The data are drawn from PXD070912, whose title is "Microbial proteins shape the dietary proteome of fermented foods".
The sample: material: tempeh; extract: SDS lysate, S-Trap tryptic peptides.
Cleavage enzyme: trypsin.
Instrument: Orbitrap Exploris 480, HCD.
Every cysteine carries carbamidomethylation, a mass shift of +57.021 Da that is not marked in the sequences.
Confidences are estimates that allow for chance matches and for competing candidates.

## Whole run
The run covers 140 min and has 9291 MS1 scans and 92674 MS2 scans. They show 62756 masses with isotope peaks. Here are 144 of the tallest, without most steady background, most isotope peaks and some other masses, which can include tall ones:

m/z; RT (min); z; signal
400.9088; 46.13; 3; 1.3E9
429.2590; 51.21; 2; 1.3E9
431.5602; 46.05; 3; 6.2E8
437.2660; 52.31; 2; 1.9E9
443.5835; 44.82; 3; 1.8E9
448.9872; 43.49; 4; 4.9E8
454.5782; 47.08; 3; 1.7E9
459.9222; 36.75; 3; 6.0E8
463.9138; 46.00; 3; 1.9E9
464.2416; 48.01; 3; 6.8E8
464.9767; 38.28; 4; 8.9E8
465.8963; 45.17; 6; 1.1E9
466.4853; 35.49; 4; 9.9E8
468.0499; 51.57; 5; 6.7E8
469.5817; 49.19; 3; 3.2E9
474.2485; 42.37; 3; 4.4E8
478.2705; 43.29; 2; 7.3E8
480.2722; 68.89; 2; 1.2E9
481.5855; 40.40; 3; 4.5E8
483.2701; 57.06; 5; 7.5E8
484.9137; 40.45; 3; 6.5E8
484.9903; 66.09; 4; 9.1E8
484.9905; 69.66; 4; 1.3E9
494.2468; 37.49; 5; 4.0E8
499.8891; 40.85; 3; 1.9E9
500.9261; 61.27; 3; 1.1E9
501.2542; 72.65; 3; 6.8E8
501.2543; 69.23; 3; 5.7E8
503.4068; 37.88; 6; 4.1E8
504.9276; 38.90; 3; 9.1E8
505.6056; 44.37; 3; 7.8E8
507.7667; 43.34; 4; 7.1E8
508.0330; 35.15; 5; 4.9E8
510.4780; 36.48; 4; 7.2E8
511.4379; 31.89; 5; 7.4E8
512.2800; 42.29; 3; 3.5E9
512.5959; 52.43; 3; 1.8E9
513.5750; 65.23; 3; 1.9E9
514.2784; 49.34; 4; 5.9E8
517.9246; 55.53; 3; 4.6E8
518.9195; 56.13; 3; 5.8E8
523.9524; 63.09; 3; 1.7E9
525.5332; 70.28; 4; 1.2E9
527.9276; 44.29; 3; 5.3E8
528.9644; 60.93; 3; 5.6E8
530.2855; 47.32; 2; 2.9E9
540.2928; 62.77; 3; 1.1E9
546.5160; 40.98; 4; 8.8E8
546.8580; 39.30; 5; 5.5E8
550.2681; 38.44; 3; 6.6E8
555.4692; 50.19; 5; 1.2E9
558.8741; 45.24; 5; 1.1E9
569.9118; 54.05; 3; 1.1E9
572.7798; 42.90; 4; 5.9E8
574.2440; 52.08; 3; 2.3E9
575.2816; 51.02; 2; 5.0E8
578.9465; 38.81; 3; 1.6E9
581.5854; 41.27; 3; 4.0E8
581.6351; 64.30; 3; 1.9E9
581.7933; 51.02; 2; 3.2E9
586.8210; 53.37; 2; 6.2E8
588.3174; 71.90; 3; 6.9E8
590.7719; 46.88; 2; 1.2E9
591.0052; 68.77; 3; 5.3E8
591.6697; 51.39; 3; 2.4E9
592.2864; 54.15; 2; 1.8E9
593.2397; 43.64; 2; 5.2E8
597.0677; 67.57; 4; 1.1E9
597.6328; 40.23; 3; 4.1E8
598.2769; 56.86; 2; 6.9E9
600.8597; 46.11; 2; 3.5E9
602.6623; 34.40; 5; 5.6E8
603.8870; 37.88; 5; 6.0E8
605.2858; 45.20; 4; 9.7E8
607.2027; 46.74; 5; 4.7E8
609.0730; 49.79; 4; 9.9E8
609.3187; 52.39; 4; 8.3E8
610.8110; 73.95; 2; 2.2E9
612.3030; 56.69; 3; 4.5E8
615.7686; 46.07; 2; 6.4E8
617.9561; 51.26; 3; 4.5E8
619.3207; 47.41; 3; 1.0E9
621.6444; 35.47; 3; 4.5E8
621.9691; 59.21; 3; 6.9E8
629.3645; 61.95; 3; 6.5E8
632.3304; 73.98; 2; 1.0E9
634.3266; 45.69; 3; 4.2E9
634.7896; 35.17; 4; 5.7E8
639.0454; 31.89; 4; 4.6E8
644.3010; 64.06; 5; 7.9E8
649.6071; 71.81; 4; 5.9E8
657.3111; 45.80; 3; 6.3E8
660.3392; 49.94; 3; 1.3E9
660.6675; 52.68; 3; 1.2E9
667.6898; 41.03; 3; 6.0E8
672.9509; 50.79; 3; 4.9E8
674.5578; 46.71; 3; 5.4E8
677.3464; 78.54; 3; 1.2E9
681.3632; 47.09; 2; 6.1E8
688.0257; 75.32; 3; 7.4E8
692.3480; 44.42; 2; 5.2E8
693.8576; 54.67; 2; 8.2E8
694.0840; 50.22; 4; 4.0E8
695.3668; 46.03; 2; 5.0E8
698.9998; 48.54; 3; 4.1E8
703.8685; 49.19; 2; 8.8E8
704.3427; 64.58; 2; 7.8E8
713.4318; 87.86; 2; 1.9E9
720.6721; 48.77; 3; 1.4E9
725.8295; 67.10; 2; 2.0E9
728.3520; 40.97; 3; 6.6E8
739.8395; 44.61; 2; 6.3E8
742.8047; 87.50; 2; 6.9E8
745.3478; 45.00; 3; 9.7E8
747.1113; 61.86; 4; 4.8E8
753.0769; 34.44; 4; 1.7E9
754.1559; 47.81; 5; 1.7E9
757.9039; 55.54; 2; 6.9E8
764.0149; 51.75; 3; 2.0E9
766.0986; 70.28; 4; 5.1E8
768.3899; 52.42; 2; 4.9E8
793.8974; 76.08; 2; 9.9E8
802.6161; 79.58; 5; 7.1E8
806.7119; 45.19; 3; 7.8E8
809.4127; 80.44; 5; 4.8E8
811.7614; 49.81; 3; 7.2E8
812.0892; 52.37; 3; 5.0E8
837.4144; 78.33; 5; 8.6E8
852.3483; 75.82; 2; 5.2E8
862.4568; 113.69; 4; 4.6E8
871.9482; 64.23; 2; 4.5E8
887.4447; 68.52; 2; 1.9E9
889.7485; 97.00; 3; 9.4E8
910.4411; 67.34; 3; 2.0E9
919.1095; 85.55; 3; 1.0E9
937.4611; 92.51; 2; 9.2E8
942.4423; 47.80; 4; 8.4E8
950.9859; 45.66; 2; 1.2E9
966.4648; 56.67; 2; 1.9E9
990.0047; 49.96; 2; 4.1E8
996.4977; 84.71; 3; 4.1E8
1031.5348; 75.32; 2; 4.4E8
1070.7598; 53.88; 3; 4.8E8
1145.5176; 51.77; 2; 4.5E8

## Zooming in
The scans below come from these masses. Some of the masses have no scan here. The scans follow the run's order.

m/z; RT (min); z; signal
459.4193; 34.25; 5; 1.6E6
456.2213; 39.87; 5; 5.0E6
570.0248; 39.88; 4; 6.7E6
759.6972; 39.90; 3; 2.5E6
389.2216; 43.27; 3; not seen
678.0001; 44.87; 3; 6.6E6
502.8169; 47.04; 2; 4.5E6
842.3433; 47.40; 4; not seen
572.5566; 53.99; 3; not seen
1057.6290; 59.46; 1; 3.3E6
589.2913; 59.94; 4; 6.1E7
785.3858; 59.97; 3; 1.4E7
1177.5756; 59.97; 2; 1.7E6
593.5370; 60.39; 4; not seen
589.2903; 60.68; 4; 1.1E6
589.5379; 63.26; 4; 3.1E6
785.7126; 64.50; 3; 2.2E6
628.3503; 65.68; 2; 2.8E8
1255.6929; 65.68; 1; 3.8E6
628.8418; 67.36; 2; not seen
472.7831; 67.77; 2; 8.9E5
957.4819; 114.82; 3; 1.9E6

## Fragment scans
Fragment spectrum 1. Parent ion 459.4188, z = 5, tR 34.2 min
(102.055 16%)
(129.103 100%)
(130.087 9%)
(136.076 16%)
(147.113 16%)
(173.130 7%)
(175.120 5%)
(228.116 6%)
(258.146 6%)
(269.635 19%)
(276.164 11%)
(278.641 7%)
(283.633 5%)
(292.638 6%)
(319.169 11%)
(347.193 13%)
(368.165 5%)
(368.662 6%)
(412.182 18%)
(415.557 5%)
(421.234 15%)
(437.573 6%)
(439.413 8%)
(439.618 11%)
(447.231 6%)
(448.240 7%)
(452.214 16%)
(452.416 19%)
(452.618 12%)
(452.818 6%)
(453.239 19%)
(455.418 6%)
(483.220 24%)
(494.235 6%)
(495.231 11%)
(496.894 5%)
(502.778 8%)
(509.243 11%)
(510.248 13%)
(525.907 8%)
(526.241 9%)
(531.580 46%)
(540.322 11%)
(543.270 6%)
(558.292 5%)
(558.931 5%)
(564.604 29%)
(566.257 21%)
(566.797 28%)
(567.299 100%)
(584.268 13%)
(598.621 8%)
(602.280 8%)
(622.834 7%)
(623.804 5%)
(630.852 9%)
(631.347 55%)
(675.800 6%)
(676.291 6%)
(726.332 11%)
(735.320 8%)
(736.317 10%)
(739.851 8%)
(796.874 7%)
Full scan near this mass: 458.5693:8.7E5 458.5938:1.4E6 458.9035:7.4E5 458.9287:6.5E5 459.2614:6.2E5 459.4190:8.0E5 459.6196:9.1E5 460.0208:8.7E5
Top hit: EGKDATVNKM(ox)GEYKDYTAEK
Est. probability: 90%
Labelled peaks: 129.103 [y1-H2O] | 531.580 [y13+++] | 564.604 [y14+++] | 483.220 [b5-H2O] | 412.182 [b4-H2O] | 147.113 [y1] | 136.076 [imm Y] | 102.055 [a1] | 584.268 [b6-H2O] | 347.193 [y3] | 726.332 [y6] | 130.087 [y1-NH3] | 602.280 [b6] | 739.851 [y12++] | 796.874 [y13++] | 448.240 [y4] | 675.800 [y11++] | 258.146 [y2-H2O] | 292.638 [b6-H2O++]

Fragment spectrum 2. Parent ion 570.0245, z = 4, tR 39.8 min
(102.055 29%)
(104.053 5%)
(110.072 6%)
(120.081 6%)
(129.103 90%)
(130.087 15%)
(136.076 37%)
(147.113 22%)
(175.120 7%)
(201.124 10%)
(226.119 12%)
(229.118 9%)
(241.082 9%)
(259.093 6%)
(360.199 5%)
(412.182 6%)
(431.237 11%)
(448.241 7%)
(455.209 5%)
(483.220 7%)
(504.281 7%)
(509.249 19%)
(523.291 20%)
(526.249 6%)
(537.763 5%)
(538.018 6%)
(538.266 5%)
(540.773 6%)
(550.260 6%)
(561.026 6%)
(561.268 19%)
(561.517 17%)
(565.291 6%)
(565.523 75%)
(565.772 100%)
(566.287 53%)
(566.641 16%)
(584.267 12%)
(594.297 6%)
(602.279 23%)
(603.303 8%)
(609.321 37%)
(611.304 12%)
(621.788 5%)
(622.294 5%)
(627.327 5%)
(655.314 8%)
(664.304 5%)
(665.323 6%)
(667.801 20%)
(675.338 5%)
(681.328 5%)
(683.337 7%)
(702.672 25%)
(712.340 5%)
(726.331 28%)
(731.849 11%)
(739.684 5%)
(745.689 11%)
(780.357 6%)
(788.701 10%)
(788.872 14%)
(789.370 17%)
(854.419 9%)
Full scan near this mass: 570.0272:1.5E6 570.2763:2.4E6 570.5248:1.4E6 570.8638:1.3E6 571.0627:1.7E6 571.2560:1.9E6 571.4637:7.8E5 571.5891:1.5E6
Against scan 1, the neutral mass is about 15.99 Da lighter. Shared peaks include that scan's b6, y1, y4 and y6. Moved by the same mass, divided by the ion's charge: scan 1's y11++ to 667.801, y12++ to 731.849, y13++ to 788.872, y13+++ to 526.249.
Top hit: EGKDATVNKMGEYKDYTAEK
Est. probability: 99%
Labelled peaks: 565.772 [p-NH3++++] | 129.103 [y1-H2O] | 565.523 [p-H2O++++] | 136.076 [imm Y] | 102.055 [a1] | 726.331 [y6] | 602.279 [b6] | 147.113 [y1] | 667.801 [y11++] | 509.249 [y8++] | 789.370 [y13++ iso1] | 130.087 [y1-NH3] | 788.872 [y13++] | 584.267 [b6-H2O] | 611.304 [y5] | 731.849 [y12++] | 201.124 [int. TV] | 854.419 [y7] | 448.241 [y4] | 483.220 [b5-H2O] | 683.337 [b7-H2O] | 780.357 [y13-NH3++] | 526.249 [y13+++] | 412.182 [b4-H2O] | 622.294 [b12-H2O++ iso1] | 538.266 [b10++ iso1] | 621.788 [b12-H2O++] | 104.053 [imm M] | 537.763 [b10++]

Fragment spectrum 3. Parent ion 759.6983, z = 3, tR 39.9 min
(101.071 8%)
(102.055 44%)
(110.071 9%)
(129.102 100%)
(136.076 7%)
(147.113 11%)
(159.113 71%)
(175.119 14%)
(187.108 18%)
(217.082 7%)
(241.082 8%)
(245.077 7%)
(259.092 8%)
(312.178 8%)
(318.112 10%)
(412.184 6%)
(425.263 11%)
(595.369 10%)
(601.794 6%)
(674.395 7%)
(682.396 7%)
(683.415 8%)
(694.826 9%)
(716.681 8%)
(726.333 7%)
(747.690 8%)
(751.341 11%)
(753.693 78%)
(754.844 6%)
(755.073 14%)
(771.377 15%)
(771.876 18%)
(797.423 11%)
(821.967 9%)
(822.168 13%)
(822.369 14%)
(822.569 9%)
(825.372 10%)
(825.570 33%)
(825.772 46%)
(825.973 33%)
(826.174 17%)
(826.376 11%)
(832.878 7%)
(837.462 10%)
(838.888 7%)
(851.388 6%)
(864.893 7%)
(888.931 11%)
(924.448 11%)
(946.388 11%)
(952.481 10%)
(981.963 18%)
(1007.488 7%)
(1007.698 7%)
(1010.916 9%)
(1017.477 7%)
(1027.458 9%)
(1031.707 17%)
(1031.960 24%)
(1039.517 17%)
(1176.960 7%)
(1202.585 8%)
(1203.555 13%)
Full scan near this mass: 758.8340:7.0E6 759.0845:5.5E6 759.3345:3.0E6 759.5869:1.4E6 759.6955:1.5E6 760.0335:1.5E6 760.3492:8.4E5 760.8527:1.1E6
Top hit: EGKDATVNKMGEYKDYTAEK
Est. probability: 90%
Labelled peaks: 129.102 [y1-H2O] | 753.693 [p-H2O+++] | 102.055 [a1] | 981.963 [y17++] | 1203.555 [y10] | 147.113 [y1] | 924.448 [y16++] | 888.931 [y15++] | 825.372 [b15-NH3++] | 318.112 [int. MGE] | 716.681 [y19+++] | 136.076 [imm Y] | 726.333 [y6] | 412.184 [b4-H2O]

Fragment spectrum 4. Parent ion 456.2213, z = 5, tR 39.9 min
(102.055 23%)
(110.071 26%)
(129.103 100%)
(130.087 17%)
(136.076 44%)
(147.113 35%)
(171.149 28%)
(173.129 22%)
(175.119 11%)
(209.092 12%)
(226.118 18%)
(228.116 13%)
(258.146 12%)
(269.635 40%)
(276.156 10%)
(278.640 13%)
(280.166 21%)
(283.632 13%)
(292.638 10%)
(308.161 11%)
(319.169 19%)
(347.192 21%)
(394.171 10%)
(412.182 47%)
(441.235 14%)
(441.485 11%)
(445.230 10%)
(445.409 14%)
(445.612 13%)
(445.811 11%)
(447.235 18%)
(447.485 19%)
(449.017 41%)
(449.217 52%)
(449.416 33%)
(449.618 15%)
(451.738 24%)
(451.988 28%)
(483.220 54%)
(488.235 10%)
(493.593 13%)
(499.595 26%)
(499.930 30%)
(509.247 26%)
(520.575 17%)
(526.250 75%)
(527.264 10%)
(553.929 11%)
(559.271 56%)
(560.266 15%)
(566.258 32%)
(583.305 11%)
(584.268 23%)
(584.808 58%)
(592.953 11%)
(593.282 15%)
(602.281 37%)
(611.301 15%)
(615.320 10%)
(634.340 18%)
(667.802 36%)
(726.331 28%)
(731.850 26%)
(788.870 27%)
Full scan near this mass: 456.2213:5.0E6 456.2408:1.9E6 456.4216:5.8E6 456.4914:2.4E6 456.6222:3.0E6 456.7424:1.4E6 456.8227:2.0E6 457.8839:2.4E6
Same neutral mass as scan 2, at another charge and at about the same time. Recurring here: scan 2's y1, y5, y6, y8++, y11++, y12++, y13++ and y13+++.
Top hit: EGKDATVNKMGEYKDYTAEK
Est. probability: 99%
Labelled peaks: 129.103 [y1-H2O] | 526.250 [y13+++] | 559.271 [y14+++] | 483.220 [b5-H2O] | 412.182 [b4-H2O] | 136.076 [imm Y] | 602.281 [b6] | 667.802 [y11++] | 147.113 [y1] | 726.331 [y6] | 788.870 [y13++] | 731.850 [y12++] | 509.247 [y8++] | 102.055 [a1] | 584.268 [b6-H2O] | 347.192 [y3] | 130.087 [y1-NH3] | 593.282 [y15+++ iso1] | 611.301 [y5] | 258.146 [y2-H2O] | 592.953 [y15+++] | 292.638 [b6-H2O++] | 276.156 [y2] | 488.235 [y12+++]

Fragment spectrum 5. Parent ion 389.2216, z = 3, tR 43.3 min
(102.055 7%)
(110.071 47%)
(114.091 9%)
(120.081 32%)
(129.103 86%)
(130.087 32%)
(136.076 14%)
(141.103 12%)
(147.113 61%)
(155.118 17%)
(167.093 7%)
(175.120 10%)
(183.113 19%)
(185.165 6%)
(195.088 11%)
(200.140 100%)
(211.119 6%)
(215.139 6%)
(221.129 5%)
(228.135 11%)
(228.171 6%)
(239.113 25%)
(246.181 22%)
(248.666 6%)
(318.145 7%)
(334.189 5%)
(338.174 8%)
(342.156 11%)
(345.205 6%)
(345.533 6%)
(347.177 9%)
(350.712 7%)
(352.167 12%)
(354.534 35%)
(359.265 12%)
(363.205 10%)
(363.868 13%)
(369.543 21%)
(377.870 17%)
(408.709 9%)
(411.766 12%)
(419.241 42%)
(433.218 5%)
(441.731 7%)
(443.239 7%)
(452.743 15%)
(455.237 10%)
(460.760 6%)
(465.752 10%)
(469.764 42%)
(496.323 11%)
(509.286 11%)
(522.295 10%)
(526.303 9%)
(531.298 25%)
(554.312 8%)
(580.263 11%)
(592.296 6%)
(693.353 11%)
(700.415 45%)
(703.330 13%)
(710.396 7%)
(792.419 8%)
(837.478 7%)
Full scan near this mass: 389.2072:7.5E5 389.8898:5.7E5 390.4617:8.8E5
Top hit: NITHGFHLVK
Est. probability: 99%
Labelled peaks: 200.140 [a2] | 129.103 [y1-H2O] | 147.113 [y1] | 110.071 [imm H] | 700.415 [y6] | 469.764 [y8++] | 419.241 [y7++] | 130.087 [y1-NH3] | 120.081 [imm F] | 239.113 [int. TH] | 246.181 [y2] | 359.265 [y3] | 228.135 [b2] | 195.088 [int. HG] | 496.323 [y4] | 342.156 [int. HGF] | 455.237 [int. GFHL] | 526.303 [y9++] | 837.478 [y7] | 167.093 [int. HG-CO] | 350.712 [y6++] | 215.139 [int. IT] | 248.666 [y4++] | 228.171 [y2-H2O] | 211.119 [int. TH-CO] | 460.760 [y8-H2O++]

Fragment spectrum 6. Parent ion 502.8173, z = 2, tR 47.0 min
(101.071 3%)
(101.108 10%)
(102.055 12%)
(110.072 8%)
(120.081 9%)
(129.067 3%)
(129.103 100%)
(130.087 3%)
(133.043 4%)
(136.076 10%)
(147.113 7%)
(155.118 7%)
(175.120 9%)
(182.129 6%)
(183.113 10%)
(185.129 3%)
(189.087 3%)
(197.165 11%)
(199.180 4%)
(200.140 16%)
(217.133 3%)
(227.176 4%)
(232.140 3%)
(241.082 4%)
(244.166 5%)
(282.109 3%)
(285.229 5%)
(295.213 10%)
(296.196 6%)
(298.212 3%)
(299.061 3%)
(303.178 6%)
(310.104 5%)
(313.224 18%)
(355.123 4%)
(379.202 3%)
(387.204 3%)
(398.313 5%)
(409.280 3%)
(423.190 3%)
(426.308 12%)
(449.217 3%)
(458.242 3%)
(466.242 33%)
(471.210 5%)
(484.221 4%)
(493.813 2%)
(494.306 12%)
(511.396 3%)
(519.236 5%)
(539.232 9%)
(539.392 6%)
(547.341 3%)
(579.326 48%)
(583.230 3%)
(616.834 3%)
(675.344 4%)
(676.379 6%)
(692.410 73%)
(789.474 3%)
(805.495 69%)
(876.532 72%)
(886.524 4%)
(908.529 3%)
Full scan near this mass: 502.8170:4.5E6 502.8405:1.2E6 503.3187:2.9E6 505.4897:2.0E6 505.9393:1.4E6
Top hit: KALLAYGLR
Est. probability: 99%
Labelled peaks: 692.410 [y6] | 876.532 [y8] | 805.495 [y7] | 579.326 [y5] | 313.224 [b3] | 200.140 [b2] | 426.308 [b4] | 494.306 [p-NH3++] | 136.076 [imm Y] | 183.113 [b2-NH3] | 295.213 [b3-H2O] | 101.108 [a1] | 175.120 [y1] | 296.196 [b3-NH3] | 182.129 [b2-H2O] | 398.313 [a4] | 285.229 [a3] | 227.176 [int. LL] | 199.180 [int. LL-CO] | 185.129 [int. AL] | 298.212 [int. ALL] | 409.280 [b4-NH3] | 493.813 [p-H2O++]

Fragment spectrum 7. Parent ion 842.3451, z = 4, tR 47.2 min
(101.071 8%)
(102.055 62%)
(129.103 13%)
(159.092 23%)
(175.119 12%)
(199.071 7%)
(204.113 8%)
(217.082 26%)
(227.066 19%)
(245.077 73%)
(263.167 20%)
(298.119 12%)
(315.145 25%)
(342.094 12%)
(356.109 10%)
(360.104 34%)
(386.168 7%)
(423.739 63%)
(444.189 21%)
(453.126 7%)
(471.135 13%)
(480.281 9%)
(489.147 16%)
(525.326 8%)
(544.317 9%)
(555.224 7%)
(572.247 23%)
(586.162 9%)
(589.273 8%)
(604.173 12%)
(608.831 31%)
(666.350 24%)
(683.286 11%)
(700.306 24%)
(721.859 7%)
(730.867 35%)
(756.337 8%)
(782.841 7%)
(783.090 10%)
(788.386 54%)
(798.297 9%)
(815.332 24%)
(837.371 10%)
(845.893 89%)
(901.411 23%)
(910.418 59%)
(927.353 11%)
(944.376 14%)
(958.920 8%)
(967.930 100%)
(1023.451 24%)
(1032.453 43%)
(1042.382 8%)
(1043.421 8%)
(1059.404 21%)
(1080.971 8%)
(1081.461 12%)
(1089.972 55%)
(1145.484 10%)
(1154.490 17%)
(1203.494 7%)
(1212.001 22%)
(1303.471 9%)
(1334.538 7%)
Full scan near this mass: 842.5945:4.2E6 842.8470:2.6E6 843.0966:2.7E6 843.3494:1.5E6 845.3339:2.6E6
Top hit: WQEQQDEDEDEDEDDEDEQIPSHPPRR
Est. probability: 99%
Labelled peaks: 967.930 [y16++] | 845.893 [y14++] | 245.077 [int. DE] | 423.739 [y7++] | 102.055 [imm E] | 910.418 [y15++] | 1089.972 [y18++] | 788.386 [y13++] | 1032.453 [y17++] | 730.867 [y12++] | 360.104 [int. DED] | 608.831 [y10++] | 217.082 [int. DE-CO] | 315.145 [b2] | 666.350 [y11++] | 700.306 [b5] | 1023.451 [y17-H2O++] | 815.332 [b6] | 901.411 [y15-H2O++] | 572.247 [b4] | 159.092 [imm W] | 1212.001 [y20++] | 444.189 [b3] | 1059.404 [b8] | 263.167 [y4++] | 227.066 [int. DE-H2O] | 1154.490 [y19++] | 489.147 [int. DEDE] | 944.376 [b7] | 1081.461 [y18-NH3++] | 298.119 [b2-NH3] | 175.119 [y1] | 342.094 [int. DED-H2O] | 683.286 [b5-NH3] | 927.353 [b7-NH3] | 1145.484 [y19-H2O++] | 480.281 [y8++] | 1303.471 [b10] | 958.920 [y16-H2O++] | 101.071 [imm Q] | 1042.382 [b8-NH3] | 525.326 [y4] | 721.859 [y12-H2O++] | 555.224 [b4-NH3] | 1203.494 [y20-NH3++] | 386.168 [int. QEQ]

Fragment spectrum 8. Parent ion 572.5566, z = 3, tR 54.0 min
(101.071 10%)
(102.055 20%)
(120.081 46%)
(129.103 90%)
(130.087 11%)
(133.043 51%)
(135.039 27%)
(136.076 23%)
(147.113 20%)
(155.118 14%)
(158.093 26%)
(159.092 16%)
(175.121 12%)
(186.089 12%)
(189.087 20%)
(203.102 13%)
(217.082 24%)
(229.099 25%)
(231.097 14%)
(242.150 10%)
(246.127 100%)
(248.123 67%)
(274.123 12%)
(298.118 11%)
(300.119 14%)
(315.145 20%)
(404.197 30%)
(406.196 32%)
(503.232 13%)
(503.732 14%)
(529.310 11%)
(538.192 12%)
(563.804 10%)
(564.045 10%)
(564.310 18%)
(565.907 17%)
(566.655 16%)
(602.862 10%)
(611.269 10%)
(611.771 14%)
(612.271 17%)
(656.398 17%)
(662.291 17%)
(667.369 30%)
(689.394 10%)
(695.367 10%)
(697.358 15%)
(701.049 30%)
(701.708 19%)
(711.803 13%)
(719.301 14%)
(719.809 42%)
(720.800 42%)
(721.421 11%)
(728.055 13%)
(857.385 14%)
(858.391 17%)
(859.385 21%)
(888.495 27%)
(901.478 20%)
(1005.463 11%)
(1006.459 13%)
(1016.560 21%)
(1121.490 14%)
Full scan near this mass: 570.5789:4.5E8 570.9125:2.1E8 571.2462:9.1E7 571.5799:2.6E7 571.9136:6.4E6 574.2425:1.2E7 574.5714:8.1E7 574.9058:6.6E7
Top hit: unassigned

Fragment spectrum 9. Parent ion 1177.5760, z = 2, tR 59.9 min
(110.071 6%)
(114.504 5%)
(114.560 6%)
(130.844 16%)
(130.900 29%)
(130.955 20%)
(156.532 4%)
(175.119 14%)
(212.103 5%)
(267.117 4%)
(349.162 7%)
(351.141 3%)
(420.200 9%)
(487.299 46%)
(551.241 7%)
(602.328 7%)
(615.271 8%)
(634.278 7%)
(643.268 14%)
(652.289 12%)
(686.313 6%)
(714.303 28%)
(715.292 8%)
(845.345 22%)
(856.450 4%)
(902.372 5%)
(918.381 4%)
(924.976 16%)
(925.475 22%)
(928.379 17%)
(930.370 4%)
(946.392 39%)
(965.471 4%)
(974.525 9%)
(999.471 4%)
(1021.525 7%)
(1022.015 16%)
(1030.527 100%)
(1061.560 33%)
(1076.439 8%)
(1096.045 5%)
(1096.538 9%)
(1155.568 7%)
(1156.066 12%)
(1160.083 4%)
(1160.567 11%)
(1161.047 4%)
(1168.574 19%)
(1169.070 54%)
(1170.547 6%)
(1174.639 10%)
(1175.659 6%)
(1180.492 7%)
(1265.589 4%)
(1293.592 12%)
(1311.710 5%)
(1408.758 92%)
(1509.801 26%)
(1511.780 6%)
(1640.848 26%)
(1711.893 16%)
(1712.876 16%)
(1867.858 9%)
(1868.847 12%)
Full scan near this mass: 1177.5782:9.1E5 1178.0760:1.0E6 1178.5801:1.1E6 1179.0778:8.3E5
Top hit: YMPNHAMTPHISGTTIDAQLR
Est. probability: 99%
Labelled peaks: 1030.527 [y19++] | 1408.758 [y13] | 1169.070 [p-NH3++] | 487.299 [y4] | 946.392 [b8] | 1061.560 [y10] | 714.303 [b6] | 1509.801 [y14] | 1640.848 [y15] | 845.345 [b7] | 925.475 [y17++ iso1] | 1168.574 [p-H2O++] | 928.379 [b8-H2O] | 924.976 [y17++] | 1711.893 [y16] | 1022.015 [y19-NH3++] | 175.119 [y1] | 643.268 [b5] | 652.289 [int. PNHAMT] | 1868.847 [b17 iso1] | 1293.592 [b11] | 1174.639 [y11] | 420.200 [int. PNHA] | 1867.858 [b17] | 1096.538 [y20++ iso1] | 974.525 [y9] | 615.271 [a5] | 1021.525 [y19-H2O++] | 551.241 [int. PNHAM] | 602.328 [y5] | 349.162 [int. PNH] | 686.313 [a6] | 110.071 [imm H] | 1096.045 [y20++] | 1311.710 [y12] | 212.103 [int. PN] | 856.450 [y16++] | 267.117 [a2] | 1265.589 [a11]

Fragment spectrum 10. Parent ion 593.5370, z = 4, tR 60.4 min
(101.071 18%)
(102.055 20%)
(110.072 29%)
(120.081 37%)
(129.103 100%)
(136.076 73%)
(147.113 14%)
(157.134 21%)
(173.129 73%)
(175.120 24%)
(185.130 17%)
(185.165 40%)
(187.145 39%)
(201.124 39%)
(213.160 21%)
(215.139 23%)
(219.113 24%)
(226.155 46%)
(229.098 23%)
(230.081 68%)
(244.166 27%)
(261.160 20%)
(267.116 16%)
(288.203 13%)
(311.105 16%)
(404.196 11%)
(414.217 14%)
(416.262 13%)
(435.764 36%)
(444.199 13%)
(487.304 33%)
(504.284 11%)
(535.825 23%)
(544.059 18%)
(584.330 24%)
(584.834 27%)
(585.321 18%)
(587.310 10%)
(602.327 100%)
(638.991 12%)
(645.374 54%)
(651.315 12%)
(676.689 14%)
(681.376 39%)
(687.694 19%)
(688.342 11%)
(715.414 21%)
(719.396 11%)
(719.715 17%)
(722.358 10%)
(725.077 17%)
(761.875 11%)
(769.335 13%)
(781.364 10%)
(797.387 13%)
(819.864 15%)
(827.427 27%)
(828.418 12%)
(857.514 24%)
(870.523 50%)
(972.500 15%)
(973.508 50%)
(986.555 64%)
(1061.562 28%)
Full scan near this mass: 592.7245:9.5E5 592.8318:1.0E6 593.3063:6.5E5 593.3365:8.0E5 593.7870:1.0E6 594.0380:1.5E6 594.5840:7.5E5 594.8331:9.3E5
Top hit: YM(ox)PN(deam)HAMTPHISGTTIDAQLR
Est. probability: 45%
Other possibilities: YM(ox)PNHAMTPHISGTTIDAQLR with an M+1 precursor (prob. 25%); YMPN(deam)HAM(ox)TPHISGTTIDAQLR (prob. 10%)
Labelled peaks for the first candidate: 602.327 [y5] | 136.076 [imm Y] | 487.304 [y4] | 110.072 [imm H] | 1061.562 [y10] | 175.120 [y1] | 715.414 [y6] | 101.071 [imm Q] | 311.105 [b2] | 819.864 [b15-H2O++] | 288.203 [y2] | 769.335 [b14-H2O++] | 416.262 [y3]

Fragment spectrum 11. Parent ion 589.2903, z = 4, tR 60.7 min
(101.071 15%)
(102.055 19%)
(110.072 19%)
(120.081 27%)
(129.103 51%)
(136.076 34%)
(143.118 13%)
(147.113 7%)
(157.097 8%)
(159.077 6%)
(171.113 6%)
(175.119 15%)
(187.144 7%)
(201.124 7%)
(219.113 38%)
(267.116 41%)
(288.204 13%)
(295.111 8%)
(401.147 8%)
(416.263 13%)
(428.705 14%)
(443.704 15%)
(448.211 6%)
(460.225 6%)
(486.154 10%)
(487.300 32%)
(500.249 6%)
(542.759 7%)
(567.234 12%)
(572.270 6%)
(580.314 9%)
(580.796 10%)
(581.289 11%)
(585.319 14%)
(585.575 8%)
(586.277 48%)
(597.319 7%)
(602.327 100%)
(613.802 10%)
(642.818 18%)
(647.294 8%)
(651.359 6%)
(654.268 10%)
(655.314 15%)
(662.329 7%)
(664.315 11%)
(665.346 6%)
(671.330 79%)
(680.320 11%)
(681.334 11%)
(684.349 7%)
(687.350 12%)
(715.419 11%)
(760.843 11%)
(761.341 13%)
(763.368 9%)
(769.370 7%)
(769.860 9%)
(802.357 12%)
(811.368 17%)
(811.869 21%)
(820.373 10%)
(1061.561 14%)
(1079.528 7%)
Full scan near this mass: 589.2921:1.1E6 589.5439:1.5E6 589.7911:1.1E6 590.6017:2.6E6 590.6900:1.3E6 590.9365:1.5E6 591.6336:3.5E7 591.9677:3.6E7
The same neutral mass as scan 9, in a different charge state. Shared peaks include that scan's y1, y4, y5 and y10.
Top hit: YMPNHAMTPHISGTTIDAQLR
Est. probability: 90%
Labelled peaks: 602.327 [y5] | 267.116 [a2] | 136.076 [imm Y] | 487.300 [y4] | 811.869 [b15-H2O++ iso1] | 110.072 [imm H] | 811.368 [b15-H2O++] | 101.071 [imm Q] | 175.119 [y1] | 1061.561 [y10] | 288.204 [y2] | 416.263 [y3] | 761.341 [b14-NH3++] | 687.350 [y19+++] | 760.843 [b14-H2O++] | 820.373 [b15++] | 647.294 [b11++] | 295.111 [b2]

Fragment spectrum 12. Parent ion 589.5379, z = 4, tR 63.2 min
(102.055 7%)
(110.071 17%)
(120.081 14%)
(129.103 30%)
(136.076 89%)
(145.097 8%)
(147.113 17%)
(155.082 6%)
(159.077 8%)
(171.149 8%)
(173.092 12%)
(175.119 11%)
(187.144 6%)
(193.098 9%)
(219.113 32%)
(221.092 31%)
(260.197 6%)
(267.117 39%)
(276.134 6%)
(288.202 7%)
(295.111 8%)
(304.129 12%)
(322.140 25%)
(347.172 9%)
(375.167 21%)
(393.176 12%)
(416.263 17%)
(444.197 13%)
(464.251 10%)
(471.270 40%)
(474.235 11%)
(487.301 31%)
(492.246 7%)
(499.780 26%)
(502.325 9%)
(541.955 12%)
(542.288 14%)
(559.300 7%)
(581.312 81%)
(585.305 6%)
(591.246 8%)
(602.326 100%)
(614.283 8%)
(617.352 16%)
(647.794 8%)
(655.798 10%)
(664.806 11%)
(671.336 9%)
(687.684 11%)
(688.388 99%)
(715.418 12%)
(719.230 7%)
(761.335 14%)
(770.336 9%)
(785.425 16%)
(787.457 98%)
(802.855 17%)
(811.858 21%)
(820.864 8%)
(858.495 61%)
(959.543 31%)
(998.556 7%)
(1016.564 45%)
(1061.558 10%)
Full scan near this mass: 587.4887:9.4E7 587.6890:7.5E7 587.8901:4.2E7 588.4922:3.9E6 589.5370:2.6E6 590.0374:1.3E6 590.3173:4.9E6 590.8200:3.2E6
Compared with scan 9, this peptide measures about 0.99 Da heavier. Shared peaks include that scan's y1, y4, y5 and y10.
Top hit: YMPN(deam)HAMTPHISGTTIDAQLR
Est. probability: 80%
Labelled peaks: 602.326 [y5] | 136.076 [imm Y] | 267.117 [a2] | 487.301 [y4] | 811.858 [b15-H2O++] | 110.071 [imm H] | 416.263 [y3] | 761.335 [b14-H2O++] | 715.418 [y6] | 175.119 [y1] | 687.684 [y19+++] | 1061.558 [y10] | 770.336 [b14++] | 647.794 [b11++] | 591.246 [b10++] | 820.864 [b15++] | 295.111 [b2] | 288.202 [y2] | 585.305 [y5-NH3]

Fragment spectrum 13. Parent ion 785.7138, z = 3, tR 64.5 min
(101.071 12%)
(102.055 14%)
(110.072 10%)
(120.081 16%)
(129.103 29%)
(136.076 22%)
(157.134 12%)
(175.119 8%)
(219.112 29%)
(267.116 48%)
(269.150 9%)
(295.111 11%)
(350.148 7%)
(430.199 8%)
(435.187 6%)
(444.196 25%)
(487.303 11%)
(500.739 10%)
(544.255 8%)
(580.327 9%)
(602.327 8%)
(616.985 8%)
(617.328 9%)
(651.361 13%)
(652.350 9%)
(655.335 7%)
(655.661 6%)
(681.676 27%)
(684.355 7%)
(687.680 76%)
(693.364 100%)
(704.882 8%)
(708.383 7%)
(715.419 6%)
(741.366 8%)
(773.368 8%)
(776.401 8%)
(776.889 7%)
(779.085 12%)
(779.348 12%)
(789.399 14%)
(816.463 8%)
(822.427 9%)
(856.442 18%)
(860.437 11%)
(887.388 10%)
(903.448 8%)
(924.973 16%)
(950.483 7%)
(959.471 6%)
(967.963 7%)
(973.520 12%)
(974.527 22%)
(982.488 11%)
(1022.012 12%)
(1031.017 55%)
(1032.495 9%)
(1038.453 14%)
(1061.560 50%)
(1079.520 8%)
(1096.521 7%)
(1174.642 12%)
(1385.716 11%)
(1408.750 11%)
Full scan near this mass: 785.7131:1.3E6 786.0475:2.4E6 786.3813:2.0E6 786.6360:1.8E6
Compared with scan 9, this peptide measures about 0.98 Da heavier. Shared peaks include scan 9's y4, y5, y9, y10, y11, y13, y16++ and y17++. Shifted by that mass, divided by the ion's charge: scan 9's y19++ to 1031.017, y20++ to 1096.521.
Top hit: YMPN(deam)HAMTPHISGTTIDAQLR
Est. probability: 99%
Labelled peaks: 687.680 [y19+++] | 1031.017 [y19++] | 1061.560 [y10] | 267.116 [a2] | 136.076 [imm Y] | 974.527 [y9] | 856.442 [y16++] | 924.973 [y17++] | 1174.642 [y11] | 1022.012 [y19-H2O++] | 101.071 [imm Q] | 982.488 [y18++] | 295.111 [b2] | 1408.750 [y13] | 487.303 [y4] | 110.072 [imm H] | 704.882 [y13++] | 816.463 [y7] | 175.119 [y1] | 602.327 [y5] | 350.148 [int. PN(deam)H] | 1096.521 [y20++] | 715.419 [y6]

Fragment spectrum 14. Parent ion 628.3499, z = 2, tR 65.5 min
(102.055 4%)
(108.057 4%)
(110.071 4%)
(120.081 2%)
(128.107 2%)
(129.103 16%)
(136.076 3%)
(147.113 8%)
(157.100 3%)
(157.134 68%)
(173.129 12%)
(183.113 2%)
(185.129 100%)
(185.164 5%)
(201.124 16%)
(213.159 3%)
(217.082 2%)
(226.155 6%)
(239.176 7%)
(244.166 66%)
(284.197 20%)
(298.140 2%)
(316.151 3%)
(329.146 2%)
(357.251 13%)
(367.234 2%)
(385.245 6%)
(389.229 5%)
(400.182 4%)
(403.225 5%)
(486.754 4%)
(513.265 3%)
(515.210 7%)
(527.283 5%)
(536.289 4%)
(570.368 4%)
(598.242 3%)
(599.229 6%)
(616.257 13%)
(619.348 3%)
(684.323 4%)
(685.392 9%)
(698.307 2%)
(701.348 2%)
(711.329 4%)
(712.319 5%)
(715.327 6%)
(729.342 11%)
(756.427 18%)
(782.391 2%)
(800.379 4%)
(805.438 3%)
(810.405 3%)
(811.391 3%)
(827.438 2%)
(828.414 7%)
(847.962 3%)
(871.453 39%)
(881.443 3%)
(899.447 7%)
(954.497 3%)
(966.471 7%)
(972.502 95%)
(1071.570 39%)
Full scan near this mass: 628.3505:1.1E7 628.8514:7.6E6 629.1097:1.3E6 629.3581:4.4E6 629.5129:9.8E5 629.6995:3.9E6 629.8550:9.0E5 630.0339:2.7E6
Top hit: ALVTDADNVIPK
Est. probability: 99%
Labelled peaks: 185.129 [b2] | 972.502 [y9] | 157.134 [a2] | 244.166 [y2] | 871.453 [y8] | 1071.570 [y10] | 284.197 [b3] | 756.427 [y7] | 201.124 [int. VT] | 129.103 [y1-H2O] | 357.251 [y3] | 173.129 [int. VT-CO] | 685.392 [y6] | 147.113 [y1] | 899.447 [b9] | 226.155 [y2-H2O] | 385.245 [b4] | 527.283 [y10-H2O++] | 185.164 [int. LV-CO] | 400.182 [int. ADNV] | 486.754 [y9++] | 800.379 [b8] | 536.289 [y10++] | 881.443 [b9-H2O] | 316.151 [int. VTD] | 213.159 [int. LV] | 619.348 [p-H2O++] | 954.497 [y9-H2O] | 217.082 [int. TD] | 298.140 [int. VTD-H2O] | 183.113 [int. VT-H2O] | 329.146 [int. DNV] | 367.234 [b4-H2O]

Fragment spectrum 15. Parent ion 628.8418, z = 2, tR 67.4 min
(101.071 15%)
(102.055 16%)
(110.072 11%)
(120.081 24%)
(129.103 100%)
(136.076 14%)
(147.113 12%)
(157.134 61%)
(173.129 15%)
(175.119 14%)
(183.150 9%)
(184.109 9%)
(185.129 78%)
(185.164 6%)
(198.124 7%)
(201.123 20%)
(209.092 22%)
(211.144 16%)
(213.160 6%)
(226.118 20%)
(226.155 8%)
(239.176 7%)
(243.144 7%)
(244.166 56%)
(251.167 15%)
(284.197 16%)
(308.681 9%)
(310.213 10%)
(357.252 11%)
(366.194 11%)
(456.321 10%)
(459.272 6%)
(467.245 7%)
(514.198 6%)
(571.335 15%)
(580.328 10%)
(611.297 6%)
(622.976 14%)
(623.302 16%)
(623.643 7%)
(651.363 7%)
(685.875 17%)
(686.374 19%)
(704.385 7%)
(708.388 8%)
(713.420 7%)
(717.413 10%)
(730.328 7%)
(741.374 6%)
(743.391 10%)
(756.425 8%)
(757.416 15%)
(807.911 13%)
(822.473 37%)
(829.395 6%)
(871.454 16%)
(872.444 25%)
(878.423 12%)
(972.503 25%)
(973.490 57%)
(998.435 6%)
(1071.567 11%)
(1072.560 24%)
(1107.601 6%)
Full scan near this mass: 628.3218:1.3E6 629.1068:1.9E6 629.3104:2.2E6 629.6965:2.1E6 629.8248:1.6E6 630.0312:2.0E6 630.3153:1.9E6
Relative to scan 14, this peptide measures about 0.98 Da heavier. Recurring here: scan 14's b2, b3, y1, y2 and y3. Shifted by that mass: scan 14's y6 to 686.374, y7 to 757.416, y8 to 872.444, y9 to 973.490, y10 to 1072.560.
Top hit: ALVTDADN(deam)VIPK
Est. probability: 98%
Labelled peaks: 129.103 [y1-H2O] | 185.129 [b2] | 157.134 [a2] | 973.490 [y9] | 244.166 [y2] | 872.444 [y8] | 1072.560 [y10] | 686.374 [y6] | 284.197 [b3] | 757.416 [y7] | 147.113 [y1] | 357.252 [y3] | 310.213 [int. VIP] | 456.321 [y4] | 226.155 [y2-H2O]

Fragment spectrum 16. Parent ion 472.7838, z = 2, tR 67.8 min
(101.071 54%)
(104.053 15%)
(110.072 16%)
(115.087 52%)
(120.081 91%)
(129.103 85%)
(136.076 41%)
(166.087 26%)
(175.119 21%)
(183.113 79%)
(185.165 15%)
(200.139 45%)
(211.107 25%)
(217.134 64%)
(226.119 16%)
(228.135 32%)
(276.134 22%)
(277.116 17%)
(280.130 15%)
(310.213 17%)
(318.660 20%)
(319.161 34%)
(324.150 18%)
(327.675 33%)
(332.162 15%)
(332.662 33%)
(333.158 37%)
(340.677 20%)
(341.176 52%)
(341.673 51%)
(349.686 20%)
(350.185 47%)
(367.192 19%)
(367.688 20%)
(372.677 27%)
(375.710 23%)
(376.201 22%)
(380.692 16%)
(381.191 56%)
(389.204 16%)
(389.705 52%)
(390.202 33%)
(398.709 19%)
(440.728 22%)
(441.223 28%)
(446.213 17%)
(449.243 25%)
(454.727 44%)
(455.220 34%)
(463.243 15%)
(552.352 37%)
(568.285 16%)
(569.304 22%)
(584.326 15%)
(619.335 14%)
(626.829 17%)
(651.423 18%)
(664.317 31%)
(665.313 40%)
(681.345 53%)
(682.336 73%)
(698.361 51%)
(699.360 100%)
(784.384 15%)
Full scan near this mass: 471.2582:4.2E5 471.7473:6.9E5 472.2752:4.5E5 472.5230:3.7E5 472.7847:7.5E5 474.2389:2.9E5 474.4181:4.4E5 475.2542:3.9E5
Top hit: unassigned

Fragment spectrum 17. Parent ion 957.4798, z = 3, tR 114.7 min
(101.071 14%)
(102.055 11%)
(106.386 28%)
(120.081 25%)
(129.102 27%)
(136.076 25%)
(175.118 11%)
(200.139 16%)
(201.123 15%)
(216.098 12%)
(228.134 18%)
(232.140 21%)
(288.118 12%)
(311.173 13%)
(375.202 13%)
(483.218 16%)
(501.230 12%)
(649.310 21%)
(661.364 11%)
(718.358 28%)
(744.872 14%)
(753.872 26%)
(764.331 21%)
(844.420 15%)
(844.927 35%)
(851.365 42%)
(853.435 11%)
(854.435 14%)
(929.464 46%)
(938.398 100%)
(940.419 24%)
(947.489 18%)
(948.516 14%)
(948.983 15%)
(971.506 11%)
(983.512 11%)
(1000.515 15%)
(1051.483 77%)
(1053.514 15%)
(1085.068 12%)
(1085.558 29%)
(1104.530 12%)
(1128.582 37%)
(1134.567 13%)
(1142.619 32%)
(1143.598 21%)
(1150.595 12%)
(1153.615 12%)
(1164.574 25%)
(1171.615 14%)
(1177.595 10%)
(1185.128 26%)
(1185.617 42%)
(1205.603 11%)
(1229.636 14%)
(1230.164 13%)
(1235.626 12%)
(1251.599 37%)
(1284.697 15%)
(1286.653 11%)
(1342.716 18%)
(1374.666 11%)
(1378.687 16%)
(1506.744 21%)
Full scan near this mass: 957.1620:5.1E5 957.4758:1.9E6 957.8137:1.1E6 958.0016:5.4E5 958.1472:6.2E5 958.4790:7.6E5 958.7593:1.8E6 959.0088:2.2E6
Top hit: EGTIAAEDILHDIGAISIISSDSQAMGR
Est. probability: 99%
Labelled peaks: 938.398 [y9] | 1051.483 [y10] | 929.464 [y18++] | 851.365 [y8] | 1251.599 [y12] | 844.927 [b17-H2O++] | 718.358 [b14++] | 753.872 [b15++] | 1164.574 [y11] | 232.140 [y2] | 649.310 [y6] | 1506.744 [b15] | 764.331 [y7] | 1378.687 [b13] | 201.123 [int. IS] | 101.071 [imm Q] | 744.872 [b15-H2O++] | 1235.626 [y24++] | 288.118 [b3] | 216.098 [int. SQ] | 1150.595 [b11] | 175.118 [y1] | 102.055 [a1]

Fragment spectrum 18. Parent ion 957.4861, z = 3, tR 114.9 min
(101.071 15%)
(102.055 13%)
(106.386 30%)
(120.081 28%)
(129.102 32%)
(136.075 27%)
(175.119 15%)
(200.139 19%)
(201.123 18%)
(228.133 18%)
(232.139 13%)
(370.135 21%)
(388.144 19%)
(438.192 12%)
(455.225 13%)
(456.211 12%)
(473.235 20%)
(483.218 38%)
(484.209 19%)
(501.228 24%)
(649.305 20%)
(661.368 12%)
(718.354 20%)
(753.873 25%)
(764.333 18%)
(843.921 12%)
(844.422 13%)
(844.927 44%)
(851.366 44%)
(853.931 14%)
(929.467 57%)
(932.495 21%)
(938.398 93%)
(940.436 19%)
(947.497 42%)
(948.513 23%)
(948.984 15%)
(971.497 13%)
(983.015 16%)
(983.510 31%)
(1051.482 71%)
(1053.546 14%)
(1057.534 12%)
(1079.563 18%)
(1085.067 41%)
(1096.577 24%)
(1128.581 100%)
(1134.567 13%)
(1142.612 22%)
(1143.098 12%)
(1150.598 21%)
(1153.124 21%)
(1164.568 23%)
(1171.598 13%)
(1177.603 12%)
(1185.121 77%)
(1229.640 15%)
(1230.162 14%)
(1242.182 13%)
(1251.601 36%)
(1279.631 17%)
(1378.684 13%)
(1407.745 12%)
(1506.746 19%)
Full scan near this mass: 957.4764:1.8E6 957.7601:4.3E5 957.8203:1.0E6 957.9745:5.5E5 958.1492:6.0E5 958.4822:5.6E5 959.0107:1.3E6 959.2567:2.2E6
Same precursor as scan 17 and at about the same time. Recurring here: that scan's y6, y7, y8, y9, y10, y11, y12 and y18++.
Top hit: EGTIAAEDILHDIGAISIISSDSQAMGR
Est. probability: 90%
Labelled peaks: 938.398 [y9] | 1051.482 [y10] | 929.467 [y18++] | 844.927 [b17-H2O++] | 851.366 [y8] | 1251.601 [y12] | 753.873 [b15++] | 1164.568 [y11] | 649.305 [y6] | 718.354 [b14++] | 1506.746 [b15] | 764.333 [y7] | 101.071 [imm Q] | 175.119 [y1] | 853.931 [b17++] | 232.139 [y2] | 1378.684 [b13] | 102.055 [a1]

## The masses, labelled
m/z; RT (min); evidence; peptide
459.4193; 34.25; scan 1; EGKDATVNKM(ox)GEYKDYTAEK
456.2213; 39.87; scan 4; EGKDATVNKMGEYKDYTAEK
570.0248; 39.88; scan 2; EGKDATVNKMGEYKDYTAEK
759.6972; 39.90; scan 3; EGKDATVNKMGEYKDYTAEK
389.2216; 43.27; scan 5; NITHGFHLVK
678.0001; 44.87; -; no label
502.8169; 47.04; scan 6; KALLAYGLR
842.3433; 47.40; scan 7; WQEQQDEDEDEDEDDEDEQIPSHPPRR
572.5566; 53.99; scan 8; no label
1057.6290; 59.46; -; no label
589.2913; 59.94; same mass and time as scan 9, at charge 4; YMPNHAMTPHISGTTIDAQLR
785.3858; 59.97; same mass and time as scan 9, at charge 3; YMPNHAMTPHISGTTIDAQLR
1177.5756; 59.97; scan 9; YMPNHAMTPHISGTTIDAQLR
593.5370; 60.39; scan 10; YM(ox)PN(deam)HAMTPHISGTTIDAQLR (only a guess)
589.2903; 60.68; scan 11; YMPNHAMTPHISGTTIDAQLR
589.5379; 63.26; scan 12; YMPN(deam)HAMTPHISGTTIDAQLR (uncertain)
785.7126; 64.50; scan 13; YMPN(deam)HAMTPHISGTTIDAQLR
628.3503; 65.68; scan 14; ALVTDADNVIPK
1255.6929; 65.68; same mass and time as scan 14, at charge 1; ALVTDADNVIPK
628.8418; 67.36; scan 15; ALVTDADN(deam)VIPK
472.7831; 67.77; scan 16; no label
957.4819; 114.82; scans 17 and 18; EGTIAAEDILHDIGAISIISSDSQAMGR